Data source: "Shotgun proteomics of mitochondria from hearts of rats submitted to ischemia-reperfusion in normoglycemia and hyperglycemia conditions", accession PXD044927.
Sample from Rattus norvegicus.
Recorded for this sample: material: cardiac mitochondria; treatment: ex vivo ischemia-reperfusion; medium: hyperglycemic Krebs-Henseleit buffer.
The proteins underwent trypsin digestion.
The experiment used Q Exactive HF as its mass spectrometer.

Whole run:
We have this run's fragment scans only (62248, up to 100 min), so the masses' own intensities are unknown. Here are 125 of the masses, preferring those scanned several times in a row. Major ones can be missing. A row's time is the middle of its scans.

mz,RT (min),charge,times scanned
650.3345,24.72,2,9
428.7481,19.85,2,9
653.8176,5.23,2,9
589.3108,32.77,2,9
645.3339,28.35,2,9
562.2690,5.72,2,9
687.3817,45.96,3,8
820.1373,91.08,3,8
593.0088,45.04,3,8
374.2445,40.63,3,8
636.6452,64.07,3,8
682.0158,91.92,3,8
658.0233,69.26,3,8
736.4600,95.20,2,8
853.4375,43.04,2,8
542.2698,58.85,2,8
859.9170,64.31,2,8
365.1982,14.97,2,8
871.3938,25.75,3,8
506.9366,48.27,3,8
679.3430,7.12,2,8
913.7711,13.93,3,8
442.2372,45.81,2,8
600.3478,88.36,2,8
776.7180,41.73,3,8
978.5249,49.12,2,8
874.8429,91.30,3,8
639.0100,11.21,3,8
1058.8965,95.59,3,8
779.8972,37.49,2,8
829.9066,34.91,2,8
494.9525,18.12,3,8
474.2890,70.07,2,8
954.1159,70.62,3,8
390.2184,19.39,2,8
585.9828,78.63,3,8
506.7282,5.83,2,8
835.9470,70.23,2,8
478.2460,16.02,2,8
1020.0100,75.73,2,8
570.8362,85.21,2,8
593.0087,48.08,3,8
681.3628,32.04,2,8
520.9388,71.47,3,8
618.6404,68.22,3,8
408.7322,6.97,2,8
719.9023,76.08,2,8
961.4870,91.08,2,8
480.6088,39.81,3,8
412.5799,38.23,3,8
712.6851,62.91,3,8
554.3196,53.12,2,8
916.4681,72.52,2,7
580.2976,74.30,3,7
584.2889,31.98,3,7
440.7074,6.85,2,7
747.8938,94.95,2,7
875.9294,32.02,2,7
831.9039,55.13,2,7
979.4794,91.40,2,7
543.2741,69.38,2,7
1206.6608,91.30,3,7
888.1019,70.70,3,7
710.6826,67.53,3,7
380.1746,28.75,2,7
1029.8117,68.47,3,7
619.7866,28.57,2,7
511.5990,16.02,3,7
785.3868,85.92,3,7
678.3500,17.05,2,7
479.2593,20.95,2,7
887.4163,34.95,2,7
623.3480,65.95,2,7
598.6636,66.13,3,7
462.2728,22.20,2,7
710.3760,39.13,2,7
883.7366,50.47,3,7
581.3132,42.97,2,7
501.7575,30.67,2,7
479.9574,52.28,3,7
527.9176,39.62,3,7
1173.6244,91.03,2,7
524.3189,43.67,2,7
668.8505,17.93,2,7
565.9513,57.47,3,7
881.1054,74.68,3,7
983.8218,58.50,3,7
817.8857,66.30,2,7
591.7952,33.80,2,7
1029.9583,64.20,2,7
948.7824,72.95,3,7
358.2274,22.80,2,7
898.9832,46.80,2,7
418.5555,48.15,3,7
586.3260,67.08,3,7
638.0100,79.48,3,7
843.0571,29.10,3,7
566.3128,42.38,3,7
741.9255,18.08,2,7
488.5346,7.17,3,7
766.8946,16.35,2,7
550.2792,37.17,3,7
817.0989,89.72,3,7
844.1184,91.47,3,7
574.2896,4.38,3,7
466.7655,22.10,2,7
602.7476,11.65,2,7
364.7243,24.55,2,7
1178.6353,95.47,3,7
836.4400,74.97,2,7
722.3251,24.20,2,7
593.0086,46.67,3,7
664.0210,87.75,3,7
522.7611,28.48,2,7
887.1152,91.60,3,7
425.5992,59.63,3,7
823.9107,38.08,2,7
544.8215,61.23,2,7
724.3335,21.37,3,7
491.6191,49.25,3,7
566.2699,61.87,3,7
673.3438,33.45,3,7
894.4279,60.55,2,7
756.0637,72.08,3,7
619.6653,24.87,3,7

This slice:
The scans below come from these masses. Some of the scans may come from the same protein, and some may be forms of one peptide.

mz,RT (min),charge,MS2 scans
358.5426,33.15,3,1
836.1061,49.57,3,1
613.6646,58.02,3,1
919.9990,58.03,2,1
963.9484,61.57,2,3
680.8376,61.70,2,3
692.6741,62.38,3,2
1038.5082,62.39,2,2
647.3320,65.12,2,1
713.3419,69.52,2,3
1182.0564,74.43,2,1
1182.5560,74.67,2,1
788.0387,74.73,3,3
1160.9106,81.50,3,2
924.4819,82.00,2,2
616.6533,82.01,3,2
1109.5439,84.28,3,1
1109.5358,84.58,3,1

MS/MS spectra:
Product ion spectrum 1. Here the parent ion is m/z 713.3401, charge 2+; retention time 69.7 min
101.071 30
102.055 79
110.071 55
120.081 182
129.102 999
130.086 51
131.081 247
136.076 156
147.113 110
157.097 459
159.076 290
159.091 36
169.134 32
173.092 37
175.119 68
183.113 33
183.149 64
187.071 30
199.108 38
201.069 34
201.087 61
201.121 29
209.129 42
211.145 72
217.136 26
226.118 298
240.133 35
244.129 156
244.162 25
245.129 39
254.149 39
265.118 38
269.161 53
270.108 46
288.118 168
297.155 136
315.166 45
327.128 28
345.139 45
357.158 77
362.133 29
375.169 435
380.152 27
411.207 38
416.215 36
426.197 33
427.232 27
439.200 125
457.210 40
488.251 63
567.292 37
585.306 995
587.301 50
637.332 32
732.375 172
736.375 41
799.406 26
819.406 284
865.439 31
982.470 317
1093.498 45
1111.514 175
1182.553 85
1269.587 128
Ion assignments: 129.10 -> a2 | 585.31 -> y4 | 157.10 -> b2 | 375.17 -> y2 | 982.47 -> y7 | 226.12 -> b3-H2O | 159.08 -> int. SA | 819.41 -> y6 | 131.08 -> int. SA-CO | 120.08 -> imm. F | 1111.51 -> y8 | 732.38 -> y5 | 288.12 -> int. SAE | 136.08 -> imm. Y | 244.13 -> b3 | 297.16 -> b4-H2O | 1269.59 -> y10 | 439.20 -> int. PLC[Nethylmaleimide] | 147.11 -> y1 | 1182.55 -> y9 | 102.06 -> imm. E | 357.16 -> y2-H2O | 211.15 -> int. PL | 183.15 -> int. PL-CO | 488.25 -> y3 | 201.09 -> int. AE | 130.09 -> y1-NH3 | 270.11 -> int. SAE-H2O | 1093.50 -> y8-H2O | 315.17 -> b4 | 245.13 -> int. FP | 173.09 -> int. AE-CO | 567.29 -> y4-H2O | 426.20 -> b5-H2O
Best hit: GVSAEYSFPLC[Nethylmaleimide]K (confidence 99%)
Source protein: Sorting and assembly machinery component 50 homolog (Samm50, Q6AXV4)

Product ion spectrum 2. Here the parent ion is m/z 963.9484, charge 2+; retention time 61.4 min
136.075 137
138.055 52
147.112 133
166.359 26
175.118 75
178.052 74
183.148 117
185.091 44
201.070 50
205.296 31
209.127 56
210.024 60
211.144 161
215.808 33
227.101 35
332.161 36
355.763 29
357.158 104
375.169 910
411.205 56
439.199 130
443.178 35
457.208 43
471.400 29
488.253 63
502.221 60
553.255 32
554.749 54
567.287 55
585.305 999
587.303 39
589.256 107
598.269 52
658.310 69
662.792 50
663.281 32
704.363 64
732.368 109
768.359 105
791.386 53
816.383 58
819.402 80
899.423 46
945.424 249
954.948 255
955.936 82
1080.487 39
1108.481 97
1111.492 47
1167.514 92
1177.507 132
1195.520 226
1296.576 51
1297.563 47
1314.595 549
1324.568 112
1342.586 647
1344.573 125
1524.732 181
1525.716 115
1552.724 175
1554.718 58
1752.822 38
Compared with scan 1, this peptide measures about 501.22 Da heavier. Recurring here: scan 1's y1, y2, y3, y4, y5 and y6. Moved by the same mass: that scan's b2 to 658.31 (b6 here), b4 to 816.38 (b8 here).
Ion assignments: 585.31 -> y4 | 375.17 -> y2 | 1342.59 -> b12 | 1314.60 -> a12 | 954.95 -> precursor-H2O 2+ | 945.42 -> b9 | 1195.52 -> b11 | 1524.73 -> a14 | 1552.72 -> b14 | 211.14 -> int. PL | 136.08 -> imm. Y | 147.11 -> y1 | 1177.51 -> b11-H2O | 439.20 -> int. PLC[Nethylmaleimide] | 183.15 -> int. PL-CO | 1324.57 -> b12-H2O | 732.37 -> y5 | 589.26 -> b11-H2O 2+ | 768.36 -> b14-NH3 2+ | 357.16 -> y2-H2O | 1108.48 -> b10 | 819.40 -> y6 | 658.31 -> b6 | 488.25 -> y3 | 502.22 -> b4 | 816.38 -> b8 | 554.75 -> b10 2+ | 791.39 -> y13 2+ | 598.27 -> b11 2+ | 662.79 -> b12-H2O 2+ | 899.42 -> y15 2+ | 1080.49 -> a10 | 332.16 -> int. SFP | 663.28 -> b12-NH3 2+
Best hit: ETDRGVSAEYSFPLC[Nethylmaleimide]K (confidence 99%)
Source protein: Sorting and assembly machinery component 50 homolog (Samm50, Q6AXV4)

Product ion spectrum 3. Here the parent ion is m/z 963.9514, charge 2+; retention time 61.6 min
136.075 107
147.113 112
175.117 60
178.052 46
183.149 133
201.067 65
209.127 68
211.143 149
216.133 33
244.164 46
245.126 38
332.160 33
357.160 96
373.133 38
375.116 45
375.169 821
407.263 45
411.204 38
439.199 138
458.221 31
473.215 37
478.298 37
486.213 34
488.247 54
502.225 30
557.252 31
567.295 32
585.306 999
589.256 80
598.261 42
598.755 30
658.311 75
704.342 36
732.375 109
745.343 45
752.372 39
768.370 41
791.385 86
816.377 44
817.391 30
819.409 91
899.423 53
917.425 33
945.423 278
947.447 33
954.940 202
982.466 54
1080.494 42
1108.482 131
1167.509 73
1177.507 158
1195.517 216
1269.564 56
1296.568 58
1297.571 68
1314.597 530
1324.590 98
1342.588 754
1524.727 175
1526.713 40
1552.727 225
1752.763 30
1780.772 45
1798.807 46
The same precursor as scan 2 and at about the same time. Shared peaks include scan 2's y1, y2, y3, y4, y5, y6, y13 2+ and y15 2+.
Ion assignments: 585.31 -> y4 | 375.17 -> y2 | 1342.59 -> b12 | 1314.60 -> a12 | 945.42 -> b9 | 1552.73 -> b14 | 1195.52 -> b11 | 954.94 -> precursor-H2O 2+ | 1524.73 -> a14 | 1177.51 -> b11-H2O | 211.14 -> int. PL | 439.20 -> int. PLC[Nethylmaleimide] | 183.15 -> int. PL-CO | 1108.48 -> b10 | 147.11 -> y1 | 732.38 -> y5 | 136.08 -> imm. Y | 1324.59 -> b12-H2O | 357.16 -> y2-H2O | 819.41 -> y6 | 791.39 -> y13 2+ | 589.26 -> b11-H2O 2+ | 658.31 -> b6 | 1269.56 -> y10 | 488.25 -> y3 | 982.47 -> y7 | 899.42 -> y15 2+ | 745.34 -> b7 | 1780.77 -> b15 | 816.38 -> b8 | 1080.49 -> a10 | 598.26 -> b11 2+ | 245.13 -> int. FP | 473.22 -> b9 2+ | 704.34 -> y12-H2O 2+ | 332.16 -> int. SFP | 917.43 -> a9 | 567.30 -> y4-H2O | 502.23 -> b4
Best hit: ETDRGVSAEYSFPLC[Nethylmaleimide]K (confidence 99%)
Source protein: Sorting and assembly machinery component 50 homolog (Samm50, Q6AXV4)

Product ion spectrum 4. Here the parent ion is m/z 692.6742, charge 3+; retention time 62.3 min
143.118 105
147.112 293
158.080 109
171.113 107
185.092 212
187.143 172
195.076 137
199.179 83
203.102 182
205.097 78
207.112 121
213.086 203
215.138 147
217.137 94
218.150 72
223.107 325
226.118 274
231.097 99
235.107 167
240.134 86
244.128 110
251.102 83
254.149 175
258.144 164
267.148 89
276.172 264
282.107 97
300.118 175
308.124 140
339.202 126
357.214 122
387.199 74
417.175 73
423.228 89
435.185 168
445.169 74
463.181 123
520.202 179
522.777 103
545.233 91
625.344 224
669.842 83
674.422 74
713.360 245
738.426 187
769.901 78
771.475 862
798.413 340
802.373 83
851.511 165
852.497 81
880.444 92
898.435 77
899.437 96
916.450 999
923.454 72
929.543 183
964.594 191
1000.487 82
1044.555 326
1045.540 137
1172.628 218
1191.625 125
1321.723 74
Ion assignments: 916.45 -> y8 | 798.41 -> y14 2+ | 1044.56 -> y9 | 147.11 -> y1 | 713.36 -> y12 2+ | 213.09 -> b2-H2O | 203.10 -> a2 | 520.20 -> b5-H2O | 300.12 -> b3-H2O | 258.14 -> y2-H2O | 308.12 -> int. SYG | 1191.63 -> y10 | 463.18 -> b4-H2O | 522.78 -> y9 2+ | 231.10 -> b2 | 545.23 -> int. PGNFE | 423.23 -> y3 | 802.37 -> y7-NH3 | 669.84 -> y11 2+ | 769.90 -> y13 2+ | 898.44 -> y8-H2O | 923.45 -> y16 2+
Best hit: ETSYGLSFFKPQPGNFEK (confidence 99%)
Source protein: Sorting and assembly machinery component 50 homolog (Samm50, Q6AXV4)

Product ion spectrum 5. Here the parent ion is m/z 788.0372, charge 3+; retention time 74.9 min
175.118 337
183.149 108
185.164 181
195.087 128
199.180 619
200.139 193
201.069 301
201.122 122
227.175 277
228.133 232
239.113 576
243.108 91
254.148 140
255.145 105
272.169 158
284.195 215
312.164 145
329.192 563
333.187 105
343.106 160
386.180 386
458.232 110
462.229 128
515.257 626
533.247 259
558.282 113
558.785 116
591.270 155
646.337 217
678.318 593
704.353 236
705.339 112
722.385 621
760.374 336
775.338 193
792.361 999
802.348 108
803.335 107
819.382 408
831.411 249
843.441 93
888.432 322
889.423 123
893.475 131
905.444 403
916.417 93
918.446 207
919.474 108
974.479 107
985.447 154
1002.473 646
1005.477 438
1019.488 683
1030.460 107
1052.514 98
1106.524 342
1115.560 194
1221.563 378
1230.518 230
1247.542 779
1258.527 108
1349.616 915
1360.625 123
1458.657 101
Ion assignments: 792.36 -> y7 | 1247.54 -> y10 | 1019.49 -> y9 | 1002.47 -> b9 | 515.26 -> y5 | 678.32 -> y6 | 239.11 -> b2 | 329.19 -> y3 | 905.44 -> y8 | 386.18 -> b3 | 175.12 -> y1 | 760.37 -> b6 | 888.43 -> b8 | 533.25 -> b4 | 831.41 -> b7 | 228.13 -> int. LN | 1230.52 -> y10-NH3 | 646.34 -> b5 | 1115.56 -> b10 | 200.14 -> int. LN-CO | 775.34 -> y7-NH3 | 343.11 -> int. C[Nethylmaleimide]N | 272.17 -> y2 | 985.45 -> b9-NH3 | 312.16 -> y3-NH3 | 1360.63 -> y11 | 558.79 -> b10 2+ isotope | 558.28 -> b10 2+ | 458.23 -> y4 | 974.48 -> a9 | 255.15 -> y2-NH3 | 243.11 -> int. NAG
Best hit: THFFLNAGNLC[Nethylmaleimide]NLNYGEGPR (confidence 99%)
Source protein: Sorting and assembly machinery component 50 homolog (Samm50, Q6AXV4)
Probable second peptide in the scan: ILGADTSVDLEETGR, 2+, precursor 788.40. Ions: 227.18 -> b2 | 284.20 -> b3 | 333.19 -> y3 | 462.23 -> y4 | 591.27 -> y5 | 704.35 -> y6 | 819.38 -> y7 | 918.45 -> y8 | 1005.48 -> y9 | 1106.52 -> y10 | 1349.62 -> y13

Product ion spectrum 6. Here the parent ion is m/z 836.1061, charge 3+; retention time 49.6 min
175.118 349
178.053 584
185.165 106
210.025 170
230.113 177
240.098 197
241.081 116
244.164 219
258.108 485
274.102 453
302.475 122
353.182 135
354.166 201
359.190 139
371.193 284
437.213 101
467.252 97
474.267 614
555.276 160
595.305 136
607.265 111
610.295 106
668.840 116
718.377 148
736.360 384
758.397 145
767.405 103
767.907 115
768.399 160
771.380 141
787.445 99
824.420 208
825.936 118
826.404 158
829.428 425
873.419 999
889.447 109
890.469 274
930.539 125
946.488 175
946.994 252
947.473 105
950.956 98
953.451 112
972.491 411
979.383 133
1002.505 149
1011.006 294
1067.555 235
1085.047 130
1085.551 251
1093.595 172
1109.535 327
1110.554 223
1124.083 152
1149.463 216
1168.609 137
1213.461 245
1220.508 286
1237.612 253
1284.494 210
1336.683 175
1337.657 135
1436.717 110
Ion assignments: 873.42 -> y7 | 474.27 -> y4 | 258.11 -> b2 | 829.43 -> precursor-H2O 3+ | 972.49 -> y8 | 736.36 -> y6 | 175.12 -> y1 | 1109.54 -> y9 | 1011.01 -> y17 2+ | 371.19 -> b3 | 1237.61 -> y10 | 946.99 -> y16 2+ isotope | 1067.56 -> y18 2+ | 354.17 -> b3-NH3 | 240.10 -> b2-H2O | 230.11 -> a2 | 1336.68 -> y11 | 946.49 -> y16 2+ | 555.28 -> y9 2+ | 1124.08 -> y19 2+ | 1002.51 -> y17-NH3 2+ | 718.38 -> y12 2+ | 758.40 -> b13-NH3 2+ | 1168.61 -> b10 | 595.31 -> b5-H2O | 353.18 -> b3-H2O | 241.08 -> b2-NH3 | 668.84 -> y11 2+ | 767.91 -> y13 2+ | 953.45 -> b8-NH3 | 610.30 -> y10-H2O 2+ | 437.21 -> y7 2+ | 467.25 -> b4-NH3
Best hit: QEILENKDVVVQHVHFDGLER picked at isotope +2 (confidence 99%)
Source protein: Sorting and assembly machinery component 50 homolog (Samm50, Q6AXV4)

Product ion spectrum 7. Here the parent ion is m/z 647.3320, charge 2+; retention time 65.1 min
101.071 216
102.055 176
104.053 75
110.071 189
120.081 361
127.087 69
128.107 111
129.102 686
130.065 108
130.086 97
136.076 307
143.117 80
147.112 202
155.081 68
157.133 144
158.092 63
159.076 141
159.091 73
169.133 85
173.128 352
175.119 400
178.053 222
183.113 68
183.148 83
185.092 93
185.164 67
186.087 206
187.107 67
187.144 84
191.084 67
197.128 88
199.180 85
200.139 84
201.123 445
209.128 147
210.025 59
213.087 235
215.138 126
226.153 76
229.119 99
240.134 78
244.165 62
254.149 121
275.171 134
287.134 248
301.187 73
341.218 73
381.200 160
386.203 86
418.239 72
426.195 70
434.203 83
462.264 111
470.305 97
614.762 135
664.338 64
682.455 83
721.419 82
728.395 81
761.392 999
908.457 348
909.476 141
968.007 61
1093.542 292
Ion assignments: 761.39 -> y6 | 201.12 -> b2 | 175.12 -> y1 | 120.08 -> imm. F | 173.13 -> a2 | 908.46 -> y7 | 1093.54 -> y9 | 287.13 -> int. TGQ | 101.07 -> imm. Q | 381.20 -> y6 2+ | 462.26 -> y4 | 386.20 -> b4 | 434.20 -> int. TGQF | 240.13 -> b3-H2O | 159.09 -> imm. W | 183.11 -> b2-H2O | 664.34 -> y5 | 158.09 -> y1-NH3
Best hit: VTGQFPW[Oxidation]SSLR (confidence 75%)
Source protein: Sorting and assembly machinery component 50 homolog (Samm50, Q6AXV4), if the peptide is right

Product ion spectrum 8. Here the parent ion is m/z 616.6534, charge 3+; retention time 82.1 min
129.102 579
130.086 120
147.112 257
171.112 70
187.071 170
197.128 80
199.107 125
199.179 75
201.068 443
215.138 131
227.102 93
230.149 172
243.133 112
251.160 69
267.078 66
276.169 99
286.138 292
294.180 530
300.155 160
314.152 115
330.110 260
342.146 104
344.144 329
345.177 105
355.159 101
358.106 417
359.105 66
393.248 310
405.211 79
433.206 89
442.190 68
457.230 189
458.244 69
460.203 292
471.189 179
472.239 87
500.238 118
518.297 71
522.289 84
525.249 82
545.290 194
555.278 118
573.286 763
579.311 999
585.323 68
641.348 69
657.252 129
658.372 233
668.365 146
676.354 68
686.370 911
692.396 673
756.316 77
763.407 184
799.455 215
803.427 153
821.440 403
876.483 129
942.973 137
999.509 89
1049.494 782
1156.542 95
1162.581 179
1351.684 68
Ion assignments: 579.31 -> y5 | 686.37 -> b6 | 1049.49 -> y8 | 573.29 -> b5 | 692.40 -> y6 | 129.10 -> y1-H2O | 294.18 -> y2 | 358.11 -> int. C[Nethylmaleimide]E | 821.44 -> y7 | 344.14 -> int. DDI | 393.25 -> y3 | 460.20 -> b4 | 286.14 -> int. GEV | 330.11 -> int. C[Nethylmaleimide]E-CO | 147.11 -> y1 | 658.37 -> a6 | 799.46 -> b7 | 545.29 -> a5 | 457.23 -> int. DDII | 1162.58 -> y9 | 471.19 -> int. IC[Nethylmaleimide]E | 230.15 -> b2 | 187.07 -> int. GE | 300.16 -> int. EIG | 803.43 -> y7-H2O | 668.37 -> b6-H2O | 215.14 -> int. EI-CO | 130.09 -> y1-NH3 | 555.28 -> b5-H2O | 314.15 -> int. IC[Nethylmaleimide]-CO | 243.13 -> int. EI | 345.18 -> b3 | 342.15 -> int. IC[Nethylmaleimide] | 276.17 -> y2-H2O | 1156.54 -> b9 | 433.21 -> int. GEVF | 472.24 -> int. KDDI | 522.29 -> y4 | 525.25 -> y8 2+ | 197.13 -> y3 2+ | 171.11 -> int. IG | 442.19 -> b4-H2O
Best hit: TKDDIIIC[Nethylmaleimide]EIGEVFK (confidence 99%)
Source protein: Sorting and assembly machinery component 50 homolog (Samm50, Q6AXV4)

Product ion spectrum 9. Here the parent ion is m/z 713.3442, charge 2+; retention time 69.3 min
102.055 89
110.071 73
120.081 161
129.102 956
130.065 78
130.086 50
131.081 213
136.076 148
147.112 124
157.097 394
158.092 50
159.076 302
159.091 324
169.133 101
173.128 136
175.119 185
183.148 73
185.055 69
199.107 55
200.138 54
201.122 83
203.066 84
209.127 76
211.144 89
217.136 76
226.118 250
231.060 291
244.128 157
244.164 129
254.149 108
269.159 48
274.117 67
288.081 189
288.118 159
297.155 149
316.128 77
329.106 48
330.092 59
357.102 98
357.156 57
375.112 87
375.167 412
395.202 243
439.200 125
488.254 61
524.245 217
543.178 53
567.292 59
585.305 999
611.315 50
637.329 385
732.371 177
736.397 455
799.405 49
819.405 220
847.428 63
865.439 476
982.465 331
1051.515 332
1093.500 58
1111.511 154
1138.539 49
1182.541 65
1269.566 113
Same precursor as scan 1 and at about the same time. Shared peaks include that scan's y3, y4, y5, y6, y7, y8, y9 and y10.
Ion assignments: 585.31 -> y4 | 129.10 -> a2 | 375.17 -> y2 | 157.10 -> b2 | 1051.52 -> b10 | 982.47 -> y7 | 159.08 -> int. SA | 226.12 -> b3-H2O | 819.41 -> y6 | 131.08 -> int. SA-CO | 732.37 -> y5 | 120.08 -> imm. F | 288.12 -> int. SAE | 244.13 -> b3 | 1111.51 -> y8 | 297.16 -> b4-H2O | 136.08 -> imm. Y | 439.20 -> int. PLC[Nethylmaleimide] | 147.11 -> y1 | 1269.57 -> y10 | 102.06 -> imm. E | 211.14 -> int. PL | 183.15 -> int. PL-CO | 1182.54 -> y9 | 488.25 -> y3 | 567.29 -> y4-H2O | 1093.50 -> y8-H2O | 357.16 -> y2-H2O | 130.09 -> y1-NH3
Best hit: GVSAEYSFPLC[Nethylmaleimide]K (confidence 90%)
Source protein: Sorting and assembly machinery component 50 homolog (Samm50, Q6AXV4)

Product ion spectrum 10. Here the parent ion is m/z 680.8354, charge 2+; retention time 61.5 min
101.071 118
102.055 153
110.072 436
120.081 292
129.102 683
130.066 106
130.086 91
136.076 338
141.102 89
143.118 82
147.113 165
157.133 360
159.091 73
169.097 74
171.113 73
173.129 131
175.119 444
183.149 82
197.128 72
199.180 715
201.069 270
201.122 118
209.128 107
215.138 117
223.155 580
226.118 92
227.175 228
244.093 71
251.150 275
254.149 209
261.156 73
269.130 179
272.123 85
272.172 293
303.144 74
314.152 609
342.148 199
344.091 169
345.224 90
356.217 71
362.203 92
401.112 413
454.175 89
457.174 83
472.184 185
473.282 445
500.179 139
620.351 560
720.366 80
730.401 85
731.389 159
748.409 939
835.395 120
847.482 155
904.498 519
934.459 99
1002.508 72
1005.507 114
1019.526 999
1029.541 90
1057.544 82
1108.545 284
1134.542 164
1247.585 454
Ion assignments: 1019.53 -> y10 | 748.41 -> y7 | 314.15 -> a2 | 620.35 -> y6 | 904.50 -> y9 | 1247.59 -> y11 | 473.28 -> y5 | 175.12 -> y1 | 401.11 -> int. C[Nethylmaleimide]DG | 120.08 -> imm. F | 342.15 -> b2 | 344.09 -> int. C[Nethylmaleimide]D | 731.39 -> y7-NH3 | 847.48 -> y8 | 500.18 -> int. C[Nethylmaleimide]DGV | 101.07 -> imm. Q | 345.22 -> y3 | 272.12 -> int. DGV | 457.17 -> b3 | 143.12 -> int. GI-CO | 171.11 -> int. GI | 1002.51 -> y10-NH3
Best hit: IC[Nethylmaleimide]DGVQFGAGIR (confidence 99%)
Source protein: Sorting and assembly machinery component 50 homolog (Samm50, Q6AXV4)
Probable second peptide in the scan: LIEAVDNMLTNK, 2+, precursor 680.86. Ions: 147.11 -> y1 | 227.18 -> b2 | 261.16 -> y2 | 356.22 -> b3 | 362.20 -> y3 | 720.37 -> y6 | 835.40 -> y7 | 934.46 -> y8 | 1005.51 -> y9 | 1134.54 -> y10

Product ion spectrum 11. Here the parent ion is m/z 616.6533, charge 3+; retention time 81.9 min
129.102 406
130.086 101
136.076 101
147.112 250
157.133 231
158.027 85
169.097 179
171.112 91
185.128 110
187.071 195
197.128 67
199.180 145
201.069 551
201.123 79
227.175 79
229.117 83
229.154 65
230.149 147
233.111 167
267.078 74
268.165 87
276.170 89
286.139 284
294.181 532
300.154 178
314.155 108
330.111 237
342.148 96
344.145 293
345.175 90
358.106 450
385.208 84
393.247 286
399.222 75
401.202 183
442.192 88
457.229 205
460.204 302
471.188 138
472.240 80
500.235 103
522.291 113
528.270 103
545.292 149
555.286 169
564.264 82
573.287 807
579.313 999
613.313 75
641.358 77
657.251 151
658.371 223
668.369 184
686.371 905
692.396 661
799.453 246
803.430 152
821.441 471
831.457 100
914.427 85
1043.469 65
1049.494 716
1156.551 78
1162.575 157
The same precursor as scan 8 and at about the same time. The peaks in common include scan 8's y3, y3 2+, y4, y5, y6, y7, y8 and y9.
Ion assignments: 579.31 -> y5 | 686.37 -> b6 | 573.29 -> b5 | 1049.49 -> y8 | 692.40 -> y6 | 294.18 -> y2 | 821.44 -> y7 | 358.11 -> int. C[Nethylmaleimide]E | 129.10 -> y1-H2O | 460.20 -> b4 | 344.15 -> int. DDI | 393.25 -> y3 | 286.14 -> int. GEV | 147.11 -> y1 | 799.45 -> b7 | 330.11 -> int. C[Nethylmaleimide]E-CO | 658.37 -> a6 | 457.23 -> int. DDII | 187.07 -> int. GE | 300.15 -> int. EIG | 1162.58 -> y9 | 803.43 -> y7-H2O | 545.29 -> a5 | 230.15 -> b2 | 199.18 -> int. II-CO | 471.19 -> int. IC[Nethylmaleimide]E | 522.29 -> y4 | 130.09 -> y1-NH3 | 342.15 -> int. IC[Nethylmaleimide] | 171.11 -> int. IG | 345.18 -> b3 | 276.17 -> y2-H2O | 442.19 -> b4-H2O | 229.12 -> int. DI | 472.24 -> int. KDDI | 201.12 -> int. DI-CO | 227.18 -> int. II | 1156.55 -> b9 | 399.22 -> int. IGEV | 197.13 -> y3 2+
Best hit: TKDDIIIC[Nethylmaleimide]EIGEVFK (confidence 99%)
Source protein: Sorting and assembly machinery component 50 homolog (Samm50, Q6AXV4)

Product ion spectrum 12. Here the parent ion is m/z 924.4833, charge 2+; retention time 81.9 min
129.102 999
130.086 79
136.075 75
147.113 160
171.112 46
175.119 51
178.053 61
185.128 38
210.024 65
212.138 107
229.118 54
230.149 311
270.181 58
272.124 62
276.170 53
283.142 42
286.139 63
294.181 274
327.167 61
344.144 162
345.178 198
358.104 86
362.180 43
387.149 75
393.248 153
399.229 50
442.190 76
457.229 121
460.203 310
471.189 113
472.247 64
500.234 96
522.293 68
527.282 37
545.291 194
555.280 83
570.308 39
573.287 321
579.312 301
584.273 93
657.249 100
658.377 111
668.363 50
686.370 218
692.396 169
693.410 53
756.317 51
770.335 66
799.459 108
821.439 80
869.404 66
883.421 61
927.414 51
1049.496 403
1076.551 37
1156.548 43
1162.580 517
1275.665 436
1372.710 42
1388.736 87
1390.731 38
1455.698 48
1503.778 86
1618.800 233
The same neutral mass as scan 8, in a different charge state and at about the same time. Recurring here: that scan's y2, y3, y4, y5, y6, y7, y8 and y9.
Ion assignments: 129.10 -> y1-H2O | 1162.58 -> y9 | 1275.67 -> y10 | 1049.50 -> y8 | 573.29 -> b5 | 230.15 -> b2 | 460.20 -> b4 | 579.31 -> y5 | 294.18 -> y2 | 1618.80 -> y13 | 686.37 -> b6 | 345.18 -> b3 | 545.29 -> a5 | 692.40 -> y6 | 344.14 -> int. DDI | 147.11 -> y1 | 393.25 -> y3 | 457.23 -> int. DDII | 471.19 -> int. IC[Nethylmaleimide]E | 658.38 -> a6 | 799.46 -> b7 | 212.14 -> b2-H2O | 584.27 -> int. IIC[Nethylmaleimide]E | 1388.74 -> y11 | 1503.78 -> y12 | 358.10 -> int. C[Nethylmaleimide]E | 555.28 -> b5-H2O | 821.44 -> y7 | 130.09 -> y1-NH3 | 442.19 -> b4-H2O | 522.29 -> y4 | 286.14 -> int. GEV | 327.17 -> b3-H2O | 229.12 -> int. DI | 276.17 -> y2-H2O | 668.36 -> b6-H2O | 1455.70 -> b12 | 171.11 -> int. IG | 1156.55 -> b9
Best hit: TKDDIIIC[Nethylmaleimide]EIGEVFK (confidence 90%)
Source protein: Sorting and assembly machinery component 50 homolog (Samm50, Q6AXV4)

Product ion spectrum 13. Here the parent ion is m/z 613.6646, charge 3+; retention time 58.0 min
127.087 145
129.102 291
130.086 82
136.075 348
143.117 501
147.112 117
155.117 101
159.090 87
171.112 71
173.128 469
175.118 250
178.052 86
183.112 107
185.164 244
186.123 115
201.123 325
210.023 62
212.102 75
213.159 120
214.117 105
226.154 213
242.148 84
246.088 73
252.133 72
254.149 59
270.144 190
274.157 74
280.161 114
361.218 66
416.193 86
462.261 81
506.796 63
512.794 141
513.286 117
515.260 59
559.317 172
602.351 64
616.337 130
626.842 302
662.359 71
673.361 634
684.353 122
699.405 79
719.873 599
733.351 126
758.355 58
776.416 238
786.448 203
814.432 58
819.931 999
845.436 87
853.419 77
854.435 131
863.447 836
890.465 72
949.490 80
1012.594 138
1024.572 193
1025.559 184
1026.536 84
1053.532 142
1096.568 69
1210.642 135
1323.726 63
Ion assignments: 819.93 -> y15 2+ | 863.45 -> y16 2+ | 673.36 -> y7 | 719.87 -> y13 2+ | 143.12 -> int. LG-CO | 173.13 -> a2 | 136.08 -> imm. Y | 201.12 -> b2 | 626.84 -> y11 2+ | 175.12 -> y1 | 776.42 -> y14 2+ | 786.45 -> y8 | 270.14 -> b3-H2O | 559.32 -> y5 | 1053.53 -> b9 | 854.44 -> y16-H2O 2+ | 616.34 -> y6 | 684.35 -> y12 2+ | 280.16 -> y5 2+ | 183.11 -> b2-H2O | 462.26 -> y4 | 212.10 -> int. GGP | 890.47 -> b8 | 171.11 -> int. LG | 1096.57 -> y10 | 361.22 -> y3
Best hit: LSSIADRFYLGGPTSVR (confidence 99%)
Source protein: Sorting and assembly machinery component 50 homolog (Samm50, Q6AXV4)

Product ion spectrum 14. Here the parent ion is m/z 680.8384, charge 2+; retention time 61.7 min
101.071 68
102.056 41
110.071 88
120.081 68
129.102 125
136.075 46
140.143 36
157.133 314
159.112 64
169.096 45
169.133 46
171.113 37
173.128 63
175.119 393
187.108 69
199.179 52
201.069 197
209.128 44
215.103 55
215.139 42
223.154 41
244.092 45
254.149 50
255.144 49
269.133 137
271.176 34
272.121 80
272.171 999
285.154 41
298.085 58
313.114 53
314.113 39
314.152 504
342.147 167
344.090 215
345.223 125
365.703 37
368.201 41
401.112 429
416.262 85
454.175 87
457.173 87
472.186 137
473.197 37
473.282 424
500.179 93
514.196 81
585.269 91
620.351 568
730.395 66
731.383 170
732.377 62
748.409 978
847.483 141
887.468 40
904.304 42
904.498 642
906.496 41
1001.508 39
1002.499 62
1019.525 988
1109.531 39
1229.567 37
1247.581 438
Same precursor as scan 10 and at about the same time. The peaks in common include that scan's y3, y5, y6, y7, y8, y9, y10 and y11.
Ion assignments: 1019.53 -> y10 | 748.41 -> y7 | 904.50 -> y9 | 620.35 -> y6 | 314.15 -> a2 | 1247.58 -> y11 | 401.11 -> int. C[Nethylmaleimide]DG | 473.28 -> y5 | 175.12 -> y1 | 344.09 -> int. C[Nethylmaleimide]D | 731.38 -> y7-NH3 | 342.15 -> b2 | 847.48 -> y8 | 345.22 -> y3 | 500.18 -> int. C[Nethylmaleimide]DGV | 457.17 -> b3 | 416.26 -> y4 | 514.20 -> b4 | 272.12 -> int. DGV | 120.08 -> imm. F | 101.07 -> imm. Q | 1002.50 -> y10-NH3 | 285.15 -> int. GVQ | 887.47 -> y9-NH3 | 1001.51 -> y10-H2O | 171.11 -> int. GI | 1229.57 -> y11-H2O | 271.18 -> y2-NH3
Best hit: IC[Nethylmaleimide]DGVQFGAGIR (confidence 99%)
Source protein: Sorting and assembly machinery component 50 homolog (Samm50, Q6AXV4)

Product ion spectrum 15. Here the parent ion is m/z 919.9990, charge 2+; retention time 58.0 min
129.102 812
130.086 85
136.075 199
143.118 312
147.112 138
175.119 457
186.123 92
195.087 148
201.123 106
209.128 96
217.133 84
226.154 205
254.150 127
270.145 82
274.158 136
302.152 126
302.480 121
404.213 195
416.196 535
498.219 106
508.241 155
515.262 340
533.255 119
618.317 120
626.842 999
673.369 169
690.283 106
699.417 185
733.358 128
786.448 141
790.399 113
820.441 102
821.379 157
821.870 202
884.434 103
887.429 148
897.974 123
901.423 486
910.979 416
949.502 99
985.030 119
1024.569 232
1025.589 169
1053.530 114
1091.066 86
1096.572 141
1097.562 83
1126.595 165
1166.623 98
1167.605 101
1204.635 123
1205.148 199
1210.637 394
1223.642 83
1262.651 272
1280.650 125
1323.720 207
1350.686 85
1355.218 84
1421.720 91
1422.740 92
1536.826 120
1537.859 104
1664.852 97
Same neutral mass as scan 13, at another charge and at about the same time. Shared peaks include that scan's b2, b9, y1, y7, y8, y10 and y11 2+.
Ion assignments: 626.84 -> y11 2+ | 175.12 -> y1 | 910.98 -> precursor-H2O 2+ | 1262.65 -> b12-H2O | 136.08 -> imm. Y | 673.37 -> y7 | 786.45 -> y8 | 1096.57 -> y10 | 1280.65 -> b12 | 1053.53 -> b9 | 201.12 -> b2 | 949.50 -> y9 | 1166.62 -> b10 | 1664.85 -> b16 | 1421.72 -> y13-NH3 | 1350.69 -> y12-NH3 | 1223.64 -> b11 | 270.15 -> b3-H2O
Best hit: LSSIADRFYLGGPTSVR (confidence 90%)
Source protein: Sorting and assembly machinery component 50 homolog (Samm50, Q6AXV4)

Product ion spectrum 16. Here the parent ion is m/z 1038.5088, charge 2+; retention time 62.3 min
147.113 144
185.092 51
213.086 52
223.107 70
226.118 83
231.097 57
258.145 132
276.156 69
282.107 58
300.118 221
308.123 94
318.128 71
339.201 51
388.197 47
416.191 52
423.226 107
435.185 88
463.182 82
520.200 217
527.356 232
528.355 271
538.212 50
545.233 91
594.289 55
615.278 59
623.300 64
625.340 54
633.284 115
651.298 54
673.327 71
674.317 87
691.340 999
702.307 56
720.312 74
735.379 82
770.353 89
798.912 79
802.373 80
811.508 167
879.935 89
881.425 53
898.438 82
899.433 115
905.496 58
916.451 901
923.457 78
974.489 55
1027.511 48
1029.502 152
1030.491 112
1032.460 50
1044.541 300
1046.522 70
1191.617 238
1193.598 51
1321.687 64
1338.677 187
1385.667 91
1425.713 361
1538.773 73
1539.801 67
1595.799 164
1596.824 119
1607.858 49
The same neutral mass as scan 4, in a different charge state and at about the same time. Recurring here: scan 4's b2, y1, y3, y8, y9, y10 and y16 2+.
Ion assignments: 691.34 -> y6 | 916.45 -> y8 | 1425.71 -> y12 | 1044.54 -> y9 | 1191.62 -> y10 | 300.12 -> b3-H2O | 520.20 -> b5-H2O | 1338.68 -> y11 | 1595.80 -> y14 | 1029.50 -> precursor-H2O 2+ | 147.11 -> y1 | 258.15 -> y2-H2O | 633.28 -> b6-H2O | 899.43 -> y8-NH3 | 423.23 -> y3 | 308.12 -> int. SYG | 545.23 -> int. PGNFE | 1385.67 -> b12 | 879.94 -> y15 2+ | 674.32 -> y6-NH3 | 226.12 -> int. PQ | 463.18 -> b4-H2O | 898.44 -> y8-H2O | 802.37 -> y7-NH3 | 923.46 -> y16 2+ | 720.31 -> b7-H2O | 1538.77 -> y13 | 318.13 -> b3 | 673.33 -> y6-H2O | 276.16 -> y2 | 623.30 -> a6 | 231.10 -> b2 | 594.29 -> y5 | 651.30 -> b6 | 213.09 -> b2-H2O | 416.19 -> int. PGNF | 1032.46 -> b9 | 538.21 -> b5 | 1027.51 -> y9-NH3
Best hit: ETSYGLSFFKPQPGNFEK (confidence 99%)
Source protein: Sorting and assembly machinery component 50 homolog (Samm50, Q6AXV4)

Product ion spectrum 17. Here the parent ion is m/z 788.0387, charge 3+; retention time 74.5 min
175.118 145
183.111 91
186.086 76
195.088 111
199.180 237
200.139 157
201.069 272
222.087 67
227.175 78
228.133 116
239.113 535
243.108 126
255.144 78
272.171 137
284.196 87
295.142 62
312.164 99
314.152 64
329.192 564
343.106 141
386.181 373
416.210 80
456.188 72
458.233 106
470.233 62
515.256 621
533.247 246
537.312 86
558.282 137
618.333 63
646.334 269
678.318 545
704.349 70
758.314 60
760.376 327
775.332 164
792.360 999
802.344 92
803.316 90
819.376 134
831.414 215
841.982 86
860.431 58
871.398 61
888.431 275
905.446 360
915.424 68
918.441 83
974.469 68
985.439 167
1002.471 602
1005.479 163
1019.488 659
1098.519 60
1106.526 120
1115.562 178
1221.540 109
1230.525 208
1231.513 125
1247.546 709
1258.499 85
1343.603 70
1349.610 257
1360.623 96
The same precursor as scan 5 and at about the same time. The peaks in common include that scan's y4, y5, y6, y7, y8, y9, y10 and y11.
Ion assignments: 792.36 -> y7 | 1247.55 -> y10 | 1019.49 -> y9 | 515.26 -> y5 | 1002.47 -> b9 | 329.19 -> y3 | 678.32 -> y6 | 239.11 -> b2 | 386.18 -> b3 | 905.45 -> y8 | 760.38 -> b6 | 888.43 -> b8 | 646.33 -> b5 | 533.25 -> b4 | 831.41 -> b7 | 1230.53 -> y10-NH3 | 1115.56 -> b10 | 985.44 -> b9-NH3 | 775.33 -> y7-NH3 | 200.14 -> int. LN-CO | 175.12 -> y1 | 343.11 -> int. C[Nethylmaleimide]N | 272.17 -> y2 | 558.28 -> b10 2+ | 243.11 -> int. NAG | 228.13 -> int. LN | 458.23 -> y4 | 312.16 -> y3-NH3 | 1360.62 -> y11 | 416.21 -> b7 2+ | 255.14 -> y2-NH3 | 186.09 -> int. NA | 456.19 -> int. NLC[Nethylmaleimide] | 1343.60 -> b11 | 915.42 -> y16 2+ | 618.33 -> a5 | 295.14 -> int. FF | 871.40 -> b8-NH3
Best hit: THFFLNAGNLC[Nethylmaleimide]NLNYGEGPR (confidence 99%)
Source protein: Sorting and assembly machinery component 50 homolog (Samm50, Q6AXV4)
Probable second peptide in the scan: ILGADTSVDLEETGR, 2+, precursor 788.40. Ions: 227.18 -> b2 | 284.20 -> b3 | 819.38 -> y7 | 1005.48 -> y9 | 1106.53 -> y10 | 1349.61 -> y13

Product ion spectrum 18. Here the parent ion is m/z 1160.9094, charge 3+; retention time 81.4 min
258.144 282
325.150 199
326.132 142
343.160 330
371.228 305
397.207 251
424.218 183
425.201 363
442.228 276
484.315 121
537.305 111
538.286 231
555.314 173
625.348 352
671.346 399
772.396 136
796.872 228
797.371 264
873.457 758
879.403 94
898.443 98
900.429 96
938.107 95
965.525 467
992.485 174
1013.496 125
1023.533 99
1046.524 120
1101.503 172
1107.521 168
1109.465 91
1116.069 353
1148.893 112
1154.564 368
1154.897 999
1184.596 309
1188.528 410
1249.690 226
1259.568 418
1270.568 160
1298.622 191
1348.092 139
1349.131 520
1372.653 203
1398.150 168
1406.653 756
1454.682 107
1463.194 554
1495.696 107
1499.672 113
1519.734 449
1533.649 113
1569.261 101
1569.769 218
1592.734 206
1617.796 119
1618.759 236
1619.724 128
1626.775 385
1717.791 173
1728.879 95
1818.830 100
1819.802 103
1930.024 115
Ion assignments: 1154.90 -> precursor-NH3 3+ | 873.46 -> y15 2+ | 1406.65 -> y24 2+ | 1463.19 -> y25 2+ | 1349.13 -> y23 2+ | 965.53 -> y17 2+ | 1519.73 -> y26 2+ | 1626.78 -> y28 2+ | 1154.56 -> precursor-H2O 3+ | 425.20 -> b4-NH3 | 1116.07 -> y20 2+ | 625.35 -> y10 2+ | 343.16 -> b3 | 1184.60 -> y21 2+ | 442.23 -> b4 | 397.21 -> int. DALP | 538.29 -> b5-NH3 | 1249.69 -> y10 | 1569.77 -> y27 2+ isotope | 325.15 -> b3-H2O | 1298.62 -> y22 2+ | 424.22 -> b4-H2O | 555.31 -> b5 | 1717.79 -> b15-NH3 | 1107.52 -> b20-NH3 2+ | 1398.15 -> y24-NH3 2+ | 326.13 -> b3-NH3 | 1046.52 -> y27 3+ | 1617.80 -> y28-H2O 2+ | 1930.02 -> y17 | 1533.65 -> b13-NH3 | 537.31 -> b5-H2O | 1454.68 -> y25-NH3 2+ | 1569.26 -> y27 2+ | 1728.88 -> y15-NH3
Best hit: QVDVLIDTC[Nethylmaleimide]HGEDALPNGLDVTFEVTELRR picked at isotope +1 (confidence 90%)
Source protein: Sorting and assembly machinery component 50 homolog (Samm50, Q6AXV4)

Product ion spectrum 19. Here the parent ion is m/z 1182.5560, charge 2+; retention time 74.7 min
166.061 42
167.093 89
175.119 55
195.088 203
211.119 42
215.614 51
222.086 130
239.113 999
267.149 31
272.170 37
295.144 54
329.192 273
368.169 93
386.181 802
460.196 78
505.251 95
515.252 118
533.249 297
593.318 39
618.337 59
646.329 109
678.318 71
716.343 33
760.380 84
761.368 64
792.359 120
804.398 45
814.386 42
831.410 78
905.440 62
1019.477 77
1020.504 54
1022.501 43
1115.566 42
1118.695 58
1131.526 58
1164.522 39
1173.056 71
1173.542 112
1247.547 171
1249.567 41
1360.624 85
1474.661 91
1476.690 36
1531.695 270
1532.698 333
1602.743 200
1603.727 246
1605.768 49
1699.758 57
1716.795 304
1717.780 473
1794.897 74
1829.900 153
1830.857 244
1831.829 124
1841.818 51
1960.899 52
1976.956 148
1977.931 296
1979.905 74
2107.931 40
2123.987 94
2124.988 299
Ion assignments: 239.11 -> b2 | 386.18 -> b3 | 1532.70 -> y13 isotope | 1716.80 -> y15 | 2124.99 -> y18 isotope | 533.25 -> b4 | 329.19 -> y3 | 1531.70 -> y13 | 1830.86 -> b15-NH3 | 1602.74 -> y14 | 1247.55 -> y10 | 1976.96 -> y17 | 792.36 -> y7 | 515.25 -> y5 | 646.33 -> b5 | 505.25 -> a4 | 2123.99 -> y18 | 368.17 -> b3-H2O | 1474.66 -> y12 | 1360.62 -> y11 | 760.38 -> b6 | 831.41 -> b7 | 1019.48 -> y9 | 678.32 -> y6 | 1173.06 -> precursor-NH3 2+ | 905.44 -> y8 | 618.34 -> a5 | 1699.76 -> y15-NH3 | 175.12 -> y1 | 295.14 -> int. FF | 1115.57 -> b10 | 814.39 -> b7-NH3 | 211.12 -> a2 | 272.17 -> y2 | 267.15 -> int. FF-CO
Best hit: THFFLNAGNLC[Nethylmaleimide]NLNYGEGPR picked at isotope +2 (confidence 98%)
Source protein: Sorting and assembly machinery component 50 homolog (Samm50, Q6AXV4)

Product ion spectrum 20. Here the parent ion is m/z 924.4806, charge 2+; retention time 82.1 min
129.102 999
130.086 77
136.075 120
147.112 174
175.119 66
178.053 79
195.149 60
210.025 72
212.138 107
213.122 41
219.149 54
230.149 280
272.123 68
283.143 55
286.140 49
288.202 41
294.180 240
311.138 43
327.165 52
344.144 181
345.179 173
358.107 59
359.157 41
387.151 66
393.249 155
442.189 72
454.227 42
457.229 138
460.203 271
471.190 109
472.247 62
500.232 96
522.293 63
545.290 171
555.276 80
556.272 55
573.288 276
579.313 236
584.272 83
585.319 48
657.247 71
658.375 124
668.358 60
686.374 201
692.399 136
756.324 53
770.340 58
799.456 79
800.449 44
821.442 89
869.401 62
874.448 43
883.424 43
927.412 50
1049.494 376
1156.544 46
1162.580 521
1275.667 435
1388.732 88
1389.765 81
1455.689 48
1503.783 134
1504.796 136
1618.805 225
Same precursor as scan 12 and at about the same time. Recurring here: that scan's y6, y7, y8, y9, y10, y11, y12 and y13.
Ion assignments: 129.10 -> y1-H2O | 1162.58 -> y9 | 1275.67 -> y10 | 1049.49 -> y8 | 230.15 -> b2 | 573.29 -> b5 | 460.20 -> b4 | 294.18 -> y2 | 579.31 -> y5 | 1618.81 -> y13 | 686.37 -> b6 | 344.14 -> int. DDI | 147.11 -> y1 | 345.18 -> b3 | 545.29 -> a5 | 393.25 -> y3 | 457.23 -> int. DDII | 692.40 -> y6 | 1504.80 -> y12 isotope | 1503.78 -> y12 | 658.38 -> a6 | 471.19 -> int. IC[Nethylmaleimide]E | 212.14 -> b2-H2O | 821.44 -> y7 | 1388.73 -> y11 | 584.27 -> int. IIC[Nethylmaleimide]E | 555.28 -> b5-H2O | 799.46 -> b7 | 130.09 -> y1-NH3 | 442.19 -> b4-H2O | 522.29 -> y4 | 668.36 -> b6-H2O | 358.11 -> int. C[Nethylmaleimide]E | 327.17 -> b3-H2O | 286.14 -> int. GEV | 1455.69 -> b12 | 1156.54 -> b9 | 213.12 -> b2-NH3 | 359.16 -> int. KDD
Best hit: TKDDIIIC[Nethylmaleimide]EIGEVFK (confidence 99%)
Source protein: Sorting and assembly machinery component 50 homolog (Samm50, Q6AXV4)

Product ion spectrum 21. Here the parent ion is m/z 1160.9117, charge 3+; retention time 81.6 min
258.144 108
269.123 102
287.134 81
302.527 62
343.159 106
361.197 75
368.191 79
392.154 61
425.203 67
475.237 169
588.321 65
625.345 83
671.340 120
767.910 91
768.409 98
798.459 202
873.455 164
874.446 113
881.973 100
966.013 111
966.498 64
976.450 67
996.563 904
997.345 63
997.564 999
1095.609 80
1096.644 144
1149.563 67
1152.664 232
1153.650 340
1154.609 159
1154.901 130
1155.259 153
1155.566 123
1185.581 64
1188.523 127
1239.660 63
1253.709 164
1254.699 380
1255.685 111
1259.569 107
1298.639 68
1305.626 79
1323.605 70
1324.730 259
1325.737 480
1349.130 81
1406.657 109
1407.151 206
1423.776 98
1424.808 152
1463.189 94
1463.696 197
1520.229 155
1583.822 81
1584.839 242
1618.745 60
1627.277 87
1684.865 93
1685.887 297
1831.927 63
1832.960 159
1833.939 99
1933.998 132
Ion assignments: 1407.15 -> y24 2+ isotope | 1463.70 -> y25 2+ isotope | 873.46 -> y15 2+ | 1154.90 -> precursor-NH3 3+ | 1406.66 -> y24 2+ | 343.16 -> b3 | 768.41 -> y13 2+ isotope | 1463.19 -> y25 2+ | 767.91 -> y13 2+ | 625.35 -> y10 2+ | 1349.13 -> y23 2+ | 425.20 -> b4-NH3
Best hit: QVDVLIDTC[Nethylmaleimide]HGEDALPNGLDVTFEVTELRR picked at isotope +1 (confidence 45%); else QVDVLIDTC[Nethylmaleimide]HGEDALPN[Deamidated]GLDVTFEVTELRR (confidence 40%)
The extra dalton could be deamidation or an isotope peak.
Source protein: Sorting and assembly machinery component 50 homolog (Samm50, Q6AXV4)

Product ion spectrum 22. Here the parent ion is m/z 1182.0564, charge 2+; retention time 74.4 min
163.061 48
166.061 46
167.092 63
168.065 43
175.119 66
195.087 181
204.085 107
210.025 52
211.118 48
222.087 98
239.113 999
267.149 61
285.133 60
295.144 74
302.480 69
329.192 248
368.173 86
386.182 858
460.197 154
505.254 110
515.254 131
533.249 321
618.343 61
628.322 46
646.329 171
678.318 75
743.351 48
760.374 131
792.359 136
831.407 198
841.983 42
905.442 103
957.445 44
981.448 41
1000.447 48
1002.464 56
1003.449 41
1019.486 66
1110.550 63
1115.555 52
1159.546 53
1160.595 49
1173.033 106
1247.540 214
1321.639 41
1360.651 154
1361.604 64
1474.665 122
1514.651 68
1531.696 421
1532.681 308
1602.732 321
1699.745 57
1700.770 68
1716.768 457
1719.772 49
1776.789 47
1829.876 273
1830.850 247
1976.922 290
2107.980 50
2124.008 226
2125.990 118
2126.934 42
Ion assignments: 239.11 -> b2 | 386.18 -> b3 | 1716.77 -> y15 | 1531.70 -> y13 | 533.25 -> b4 | 1602.73 -> y14 | 1976.92 -> y17 | 329.19 -> y3 | 2124.01 -> y18 | 1247.54 -> y10 | 831.41 -> b7 | 646.33 -> b5 | 792.36 -> y7 | 760.37 -> b6 | 515.25 -> y5 | 1474.67 -> y12 | 505.25 -> a4 | 1173.03 -> precursor-NH3 2+ | 905.44 -> y8 | 368.17 -> b3-H2O | 678.32 -> y6 | 295.14 -> int. FF | 1514.65 -> y13-NH3 | 175.12 -> y1 | 1019.49 -> y9 | 267.15 -> int. FF-CO | 285.13 -> int. HF | 1699.75 -> y15-NH3 | 1002.46 -> b9 | 1115.56 -> b10 | 211.12 -> a2 | 743.35 -> b6-NH3 | 628.32 -> b5-H2O
Best hit: THFFLNAGNLC[Nethylmaleimide]NLNYGEGPR picked at isotope +1 (confidence 99%)
Source protein: Sorting and assembly machinery component 50 homolog (Samm50, Q6AXV4)

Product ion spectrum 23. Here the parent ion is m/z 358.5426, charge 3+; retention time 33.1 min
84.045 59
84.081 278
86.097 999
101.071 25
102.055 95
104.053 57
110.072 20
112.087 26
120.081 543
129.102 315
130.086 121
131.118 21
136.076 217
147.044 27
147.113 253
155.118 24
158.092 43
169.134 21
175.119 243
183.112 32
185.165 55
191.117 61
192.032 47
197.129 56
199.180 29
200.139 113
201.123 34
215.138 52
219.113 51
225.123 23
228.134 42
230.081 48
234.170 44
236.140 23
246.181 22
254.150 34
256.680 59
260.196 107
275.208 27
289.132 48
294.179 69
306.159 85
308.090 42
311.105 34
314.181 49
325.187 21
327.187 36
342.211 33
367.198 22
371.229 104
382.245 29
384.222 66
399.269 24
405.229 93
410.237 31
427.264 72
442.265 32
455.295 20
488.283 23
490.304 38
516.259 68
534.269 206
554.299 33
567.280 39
Ion assignments: 86.10 -> imm. L/I | 84.08 -> imm. K-NH3 | 175.12 -> y1 | 534.27 -> y4 | 200.14 -> b2 | 102.06 -> imm. E | 405.23 -> y3 | 306.16 -> y2 | 427.26 -> b4 | 516.26 -> y4-H2O | 84.05 -> imm. E-H2O | 104.05 -> imm. M | 314.18 -> b3 | 289.13 -> y2-NH3 | 158.09 -> y1-NH3 | 254.15 -> y6 3+ | 183.11 -> b2-NH3 | 410.24 -> b4-NH3 | 112.09 -> imm. R-NH3 | 399.27 -> a4
Best hit: AKNLIEVMR (confidence 99%)
Source protein: Sorting and assembly machinery component 50 homolog (Samm50, Q6AXV4)

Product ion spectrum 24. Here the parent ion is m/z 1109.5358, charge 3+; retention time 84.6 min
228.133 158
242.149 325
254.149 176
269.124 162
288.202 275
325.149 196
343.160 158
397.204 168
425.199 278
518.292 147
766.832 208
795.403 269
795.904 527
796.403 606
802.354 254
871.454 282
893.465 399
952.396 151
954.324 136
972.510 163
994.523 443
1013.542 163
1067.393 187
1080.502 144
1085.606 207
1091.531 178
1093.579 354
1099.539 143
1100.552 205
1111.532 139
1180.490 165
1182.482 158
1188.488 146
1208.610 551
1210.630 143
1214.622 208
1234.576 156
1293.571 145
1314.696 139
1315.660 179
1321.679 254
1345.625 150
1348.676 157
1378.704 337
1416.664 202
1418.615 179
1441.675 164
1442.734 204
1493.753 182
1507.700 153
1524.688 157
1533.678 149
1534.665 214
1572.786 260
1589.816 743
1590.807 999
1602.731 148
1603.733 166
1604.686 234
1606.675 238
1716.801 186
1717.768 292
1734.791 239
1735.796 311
Ion assignments: 1590.81 -> y14 | 796.40 -> y14 2+ isotope | 1208.61 -> y10 | 795.90 -> y14 2+ | 994.52 -> y8 | 893.47 -> y7 | 1093.58 -> y9 | 1378.70 -> y12 | 1735.80 -> b15 isotope | 1717.77 -> b15-NH3 | 425.20 -> b4-NH3 | 288.20 -> y2 | 1572.79 -> y14-H2O | 802.35 -> b14-H2O 2+ | 1321.68 -> y11 | 1734.79 -> b15 | 1604.69 -> b14-NH3 | 766.83 -> b13-H2O 2+ | 325.15 -> b3-H2O | 1716.80 -> b15-H2O | 1493.75 -> y13 | 1418.62 -> b12-NH3 | 397.20 -> int. DALP | 1603.73 -> b14-H2O | 228.13 -> b2 | 343.16 -> b3 | 1345.63 -> b24-H2O 2+ | 1533.68 -> b13-NH3 | 518.29 -> y4
Best hit: QVDVLIDTC[Nethylmaleimide]HGEDALPN[Deamidated]GLDVTFEVTELR picked at isotope +2 (confidence 85%)
Source protein: Sorting and assembly machinery component 50 homolog (Samm50, Q6AXV4)

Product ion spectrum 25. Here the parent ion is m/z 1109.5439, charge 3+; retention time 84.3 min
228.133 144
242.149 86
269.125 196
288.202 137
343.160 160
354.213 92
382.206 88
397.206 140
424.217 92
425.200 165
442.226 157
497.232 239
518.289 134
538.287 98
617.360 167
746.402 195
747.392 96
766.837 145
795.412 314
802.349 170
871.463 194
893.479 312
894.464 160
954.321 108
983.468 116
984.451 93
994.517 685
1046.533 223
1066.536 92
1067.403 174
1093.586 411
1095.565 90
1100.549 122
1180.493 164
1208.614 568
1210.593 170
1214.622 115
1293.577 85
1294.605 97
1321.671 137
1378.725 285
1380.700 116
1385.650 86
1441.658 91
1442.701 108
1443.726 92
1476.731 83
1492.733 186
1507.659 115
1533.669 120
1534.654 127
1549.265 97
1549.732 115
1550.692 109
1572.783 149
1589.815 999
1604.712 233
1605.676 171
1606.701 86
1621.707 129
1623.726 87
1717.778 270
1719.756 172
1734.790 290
Ion assignments: 1589.82 -> y14 | 994.52 -> y8 | 1208.61 -> y10 | 1093.59 -> y9 | 795.41 -> y14 2+ | 893.48 -> y7 | 1734.79 -> b15 | 1378.73 -> y12 | 1717.78 -> b15-NH3 | 497.23 -> int. PNGLD | 269.13 -> int. PNG | 746.40 -> y6 | 802.35 -> b14-H2O 2+ | 617.36 -> y5 | 425.20 -> b4-NH3 | 343.16 -> b3 | 442.23 -> b4 | 1572.78 -> y14-NH3 | 766.84 -> b13-H2O 2+ | 228.13 -> b2 | 397.21 -> int. DALP | 288.20 -> y2 | 518.29 -> y4 | 1621.71 -> b14 | 1533.67 -> b13-NH3 | 1550.69 -> b13 | 538.29 -> b5-NH3 | 424.22 -> b4-H2O | 382.21 -> int. LPNG
Best hit: QVDVLIDTC[Nethylmaleimide]HGEDALPNGLDVTFEVTELR picked at isotope +3 (confidence 99%)
Source protein: Sorting and assembly machinery component 50 homolog (Samm50, Q6AXV4)

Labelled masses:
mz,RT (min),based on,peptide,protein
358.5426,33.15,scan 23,AKNLIEVMR,Samm50
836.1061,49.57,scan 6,QEILENKDVVVQHVHFDGLER picked at isotope +2,Samm50
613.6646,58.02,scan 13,LSSIADRFYLGGPTSVR,Samm50
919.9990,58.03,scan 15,LSSIADRFYLGGPTSVR,Samm50
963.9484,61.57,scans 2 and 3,ETDRGVSAEYSFPLC[Nethylmaleimide]K,Samm50
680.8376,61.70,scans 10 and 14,IC[Nethylmaleimide]DGVQFGAGIR,Samm50
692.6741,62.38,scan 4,ETSYGLSFFKPQPGNFEK,Samm50
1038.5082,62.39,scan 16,ETSYGLSFFKPQPGNFEK,Samm50
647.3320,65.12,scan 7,VTGQFPW[Oxidation]SSLR (uncertain),"Samm50, if the peptide is right"
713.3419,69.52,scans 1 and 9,GVSAEYSFPLC[Nethylmaleimide]K,Samm50
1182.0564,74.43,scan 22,THFFLNAGNLC[Nethylmaleimide]NLNYGEGPR picked at isotope +1,Samm50
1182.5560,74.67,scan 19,THFFLNAGNLC[Nethylmaleimide]NLNYGEGPR picked at isotope +2,Samm50
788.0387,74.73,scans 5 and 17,THFFLNAGNLC[Nethylmaleimide]NLNYGEGPR,Samm50
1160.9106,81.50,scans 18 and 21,QVDVLIDTC[Nethylmaleimide]HGEDALPNGLDVTFEVTELRR picked at isotope +1,Samm50
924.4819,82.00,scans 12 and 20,TKDDIIIC[Nethylmaleimide]EIGEVFK,Samm50
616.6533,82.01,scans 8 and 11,TKDDIIIC[Nethylmaleimide]EIGEVFK,Samm50
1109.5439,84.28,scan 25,QVDVLIDTC[Nethylmaleimide]HGEDALPNGLDVTFEVTELR picked at isotope +3,Samm50
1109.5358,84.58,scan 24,QVDVLIDTC[Nethylmaleimide]HGEDALPN[Deamidated]GLDVTFEVTELR picked at isotope +2,Samm50

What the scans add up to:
- Scans 1, 2, 3, 4, 5, 6, 8, 9, 10, 11, 12, 13, 14, 15, 16, 17, 18, 19, 20, 21, 22, 23, 24 and 25: 11 peptides of Sorting and assembly machinery component 50 homolog (Samm50, Q6AXV4). These scans cover residues 37-81, 98-127, 169-186, 206-221, 330-346, 393-412 and 456-467 of its 469 residues. Scan 7 may belong here too.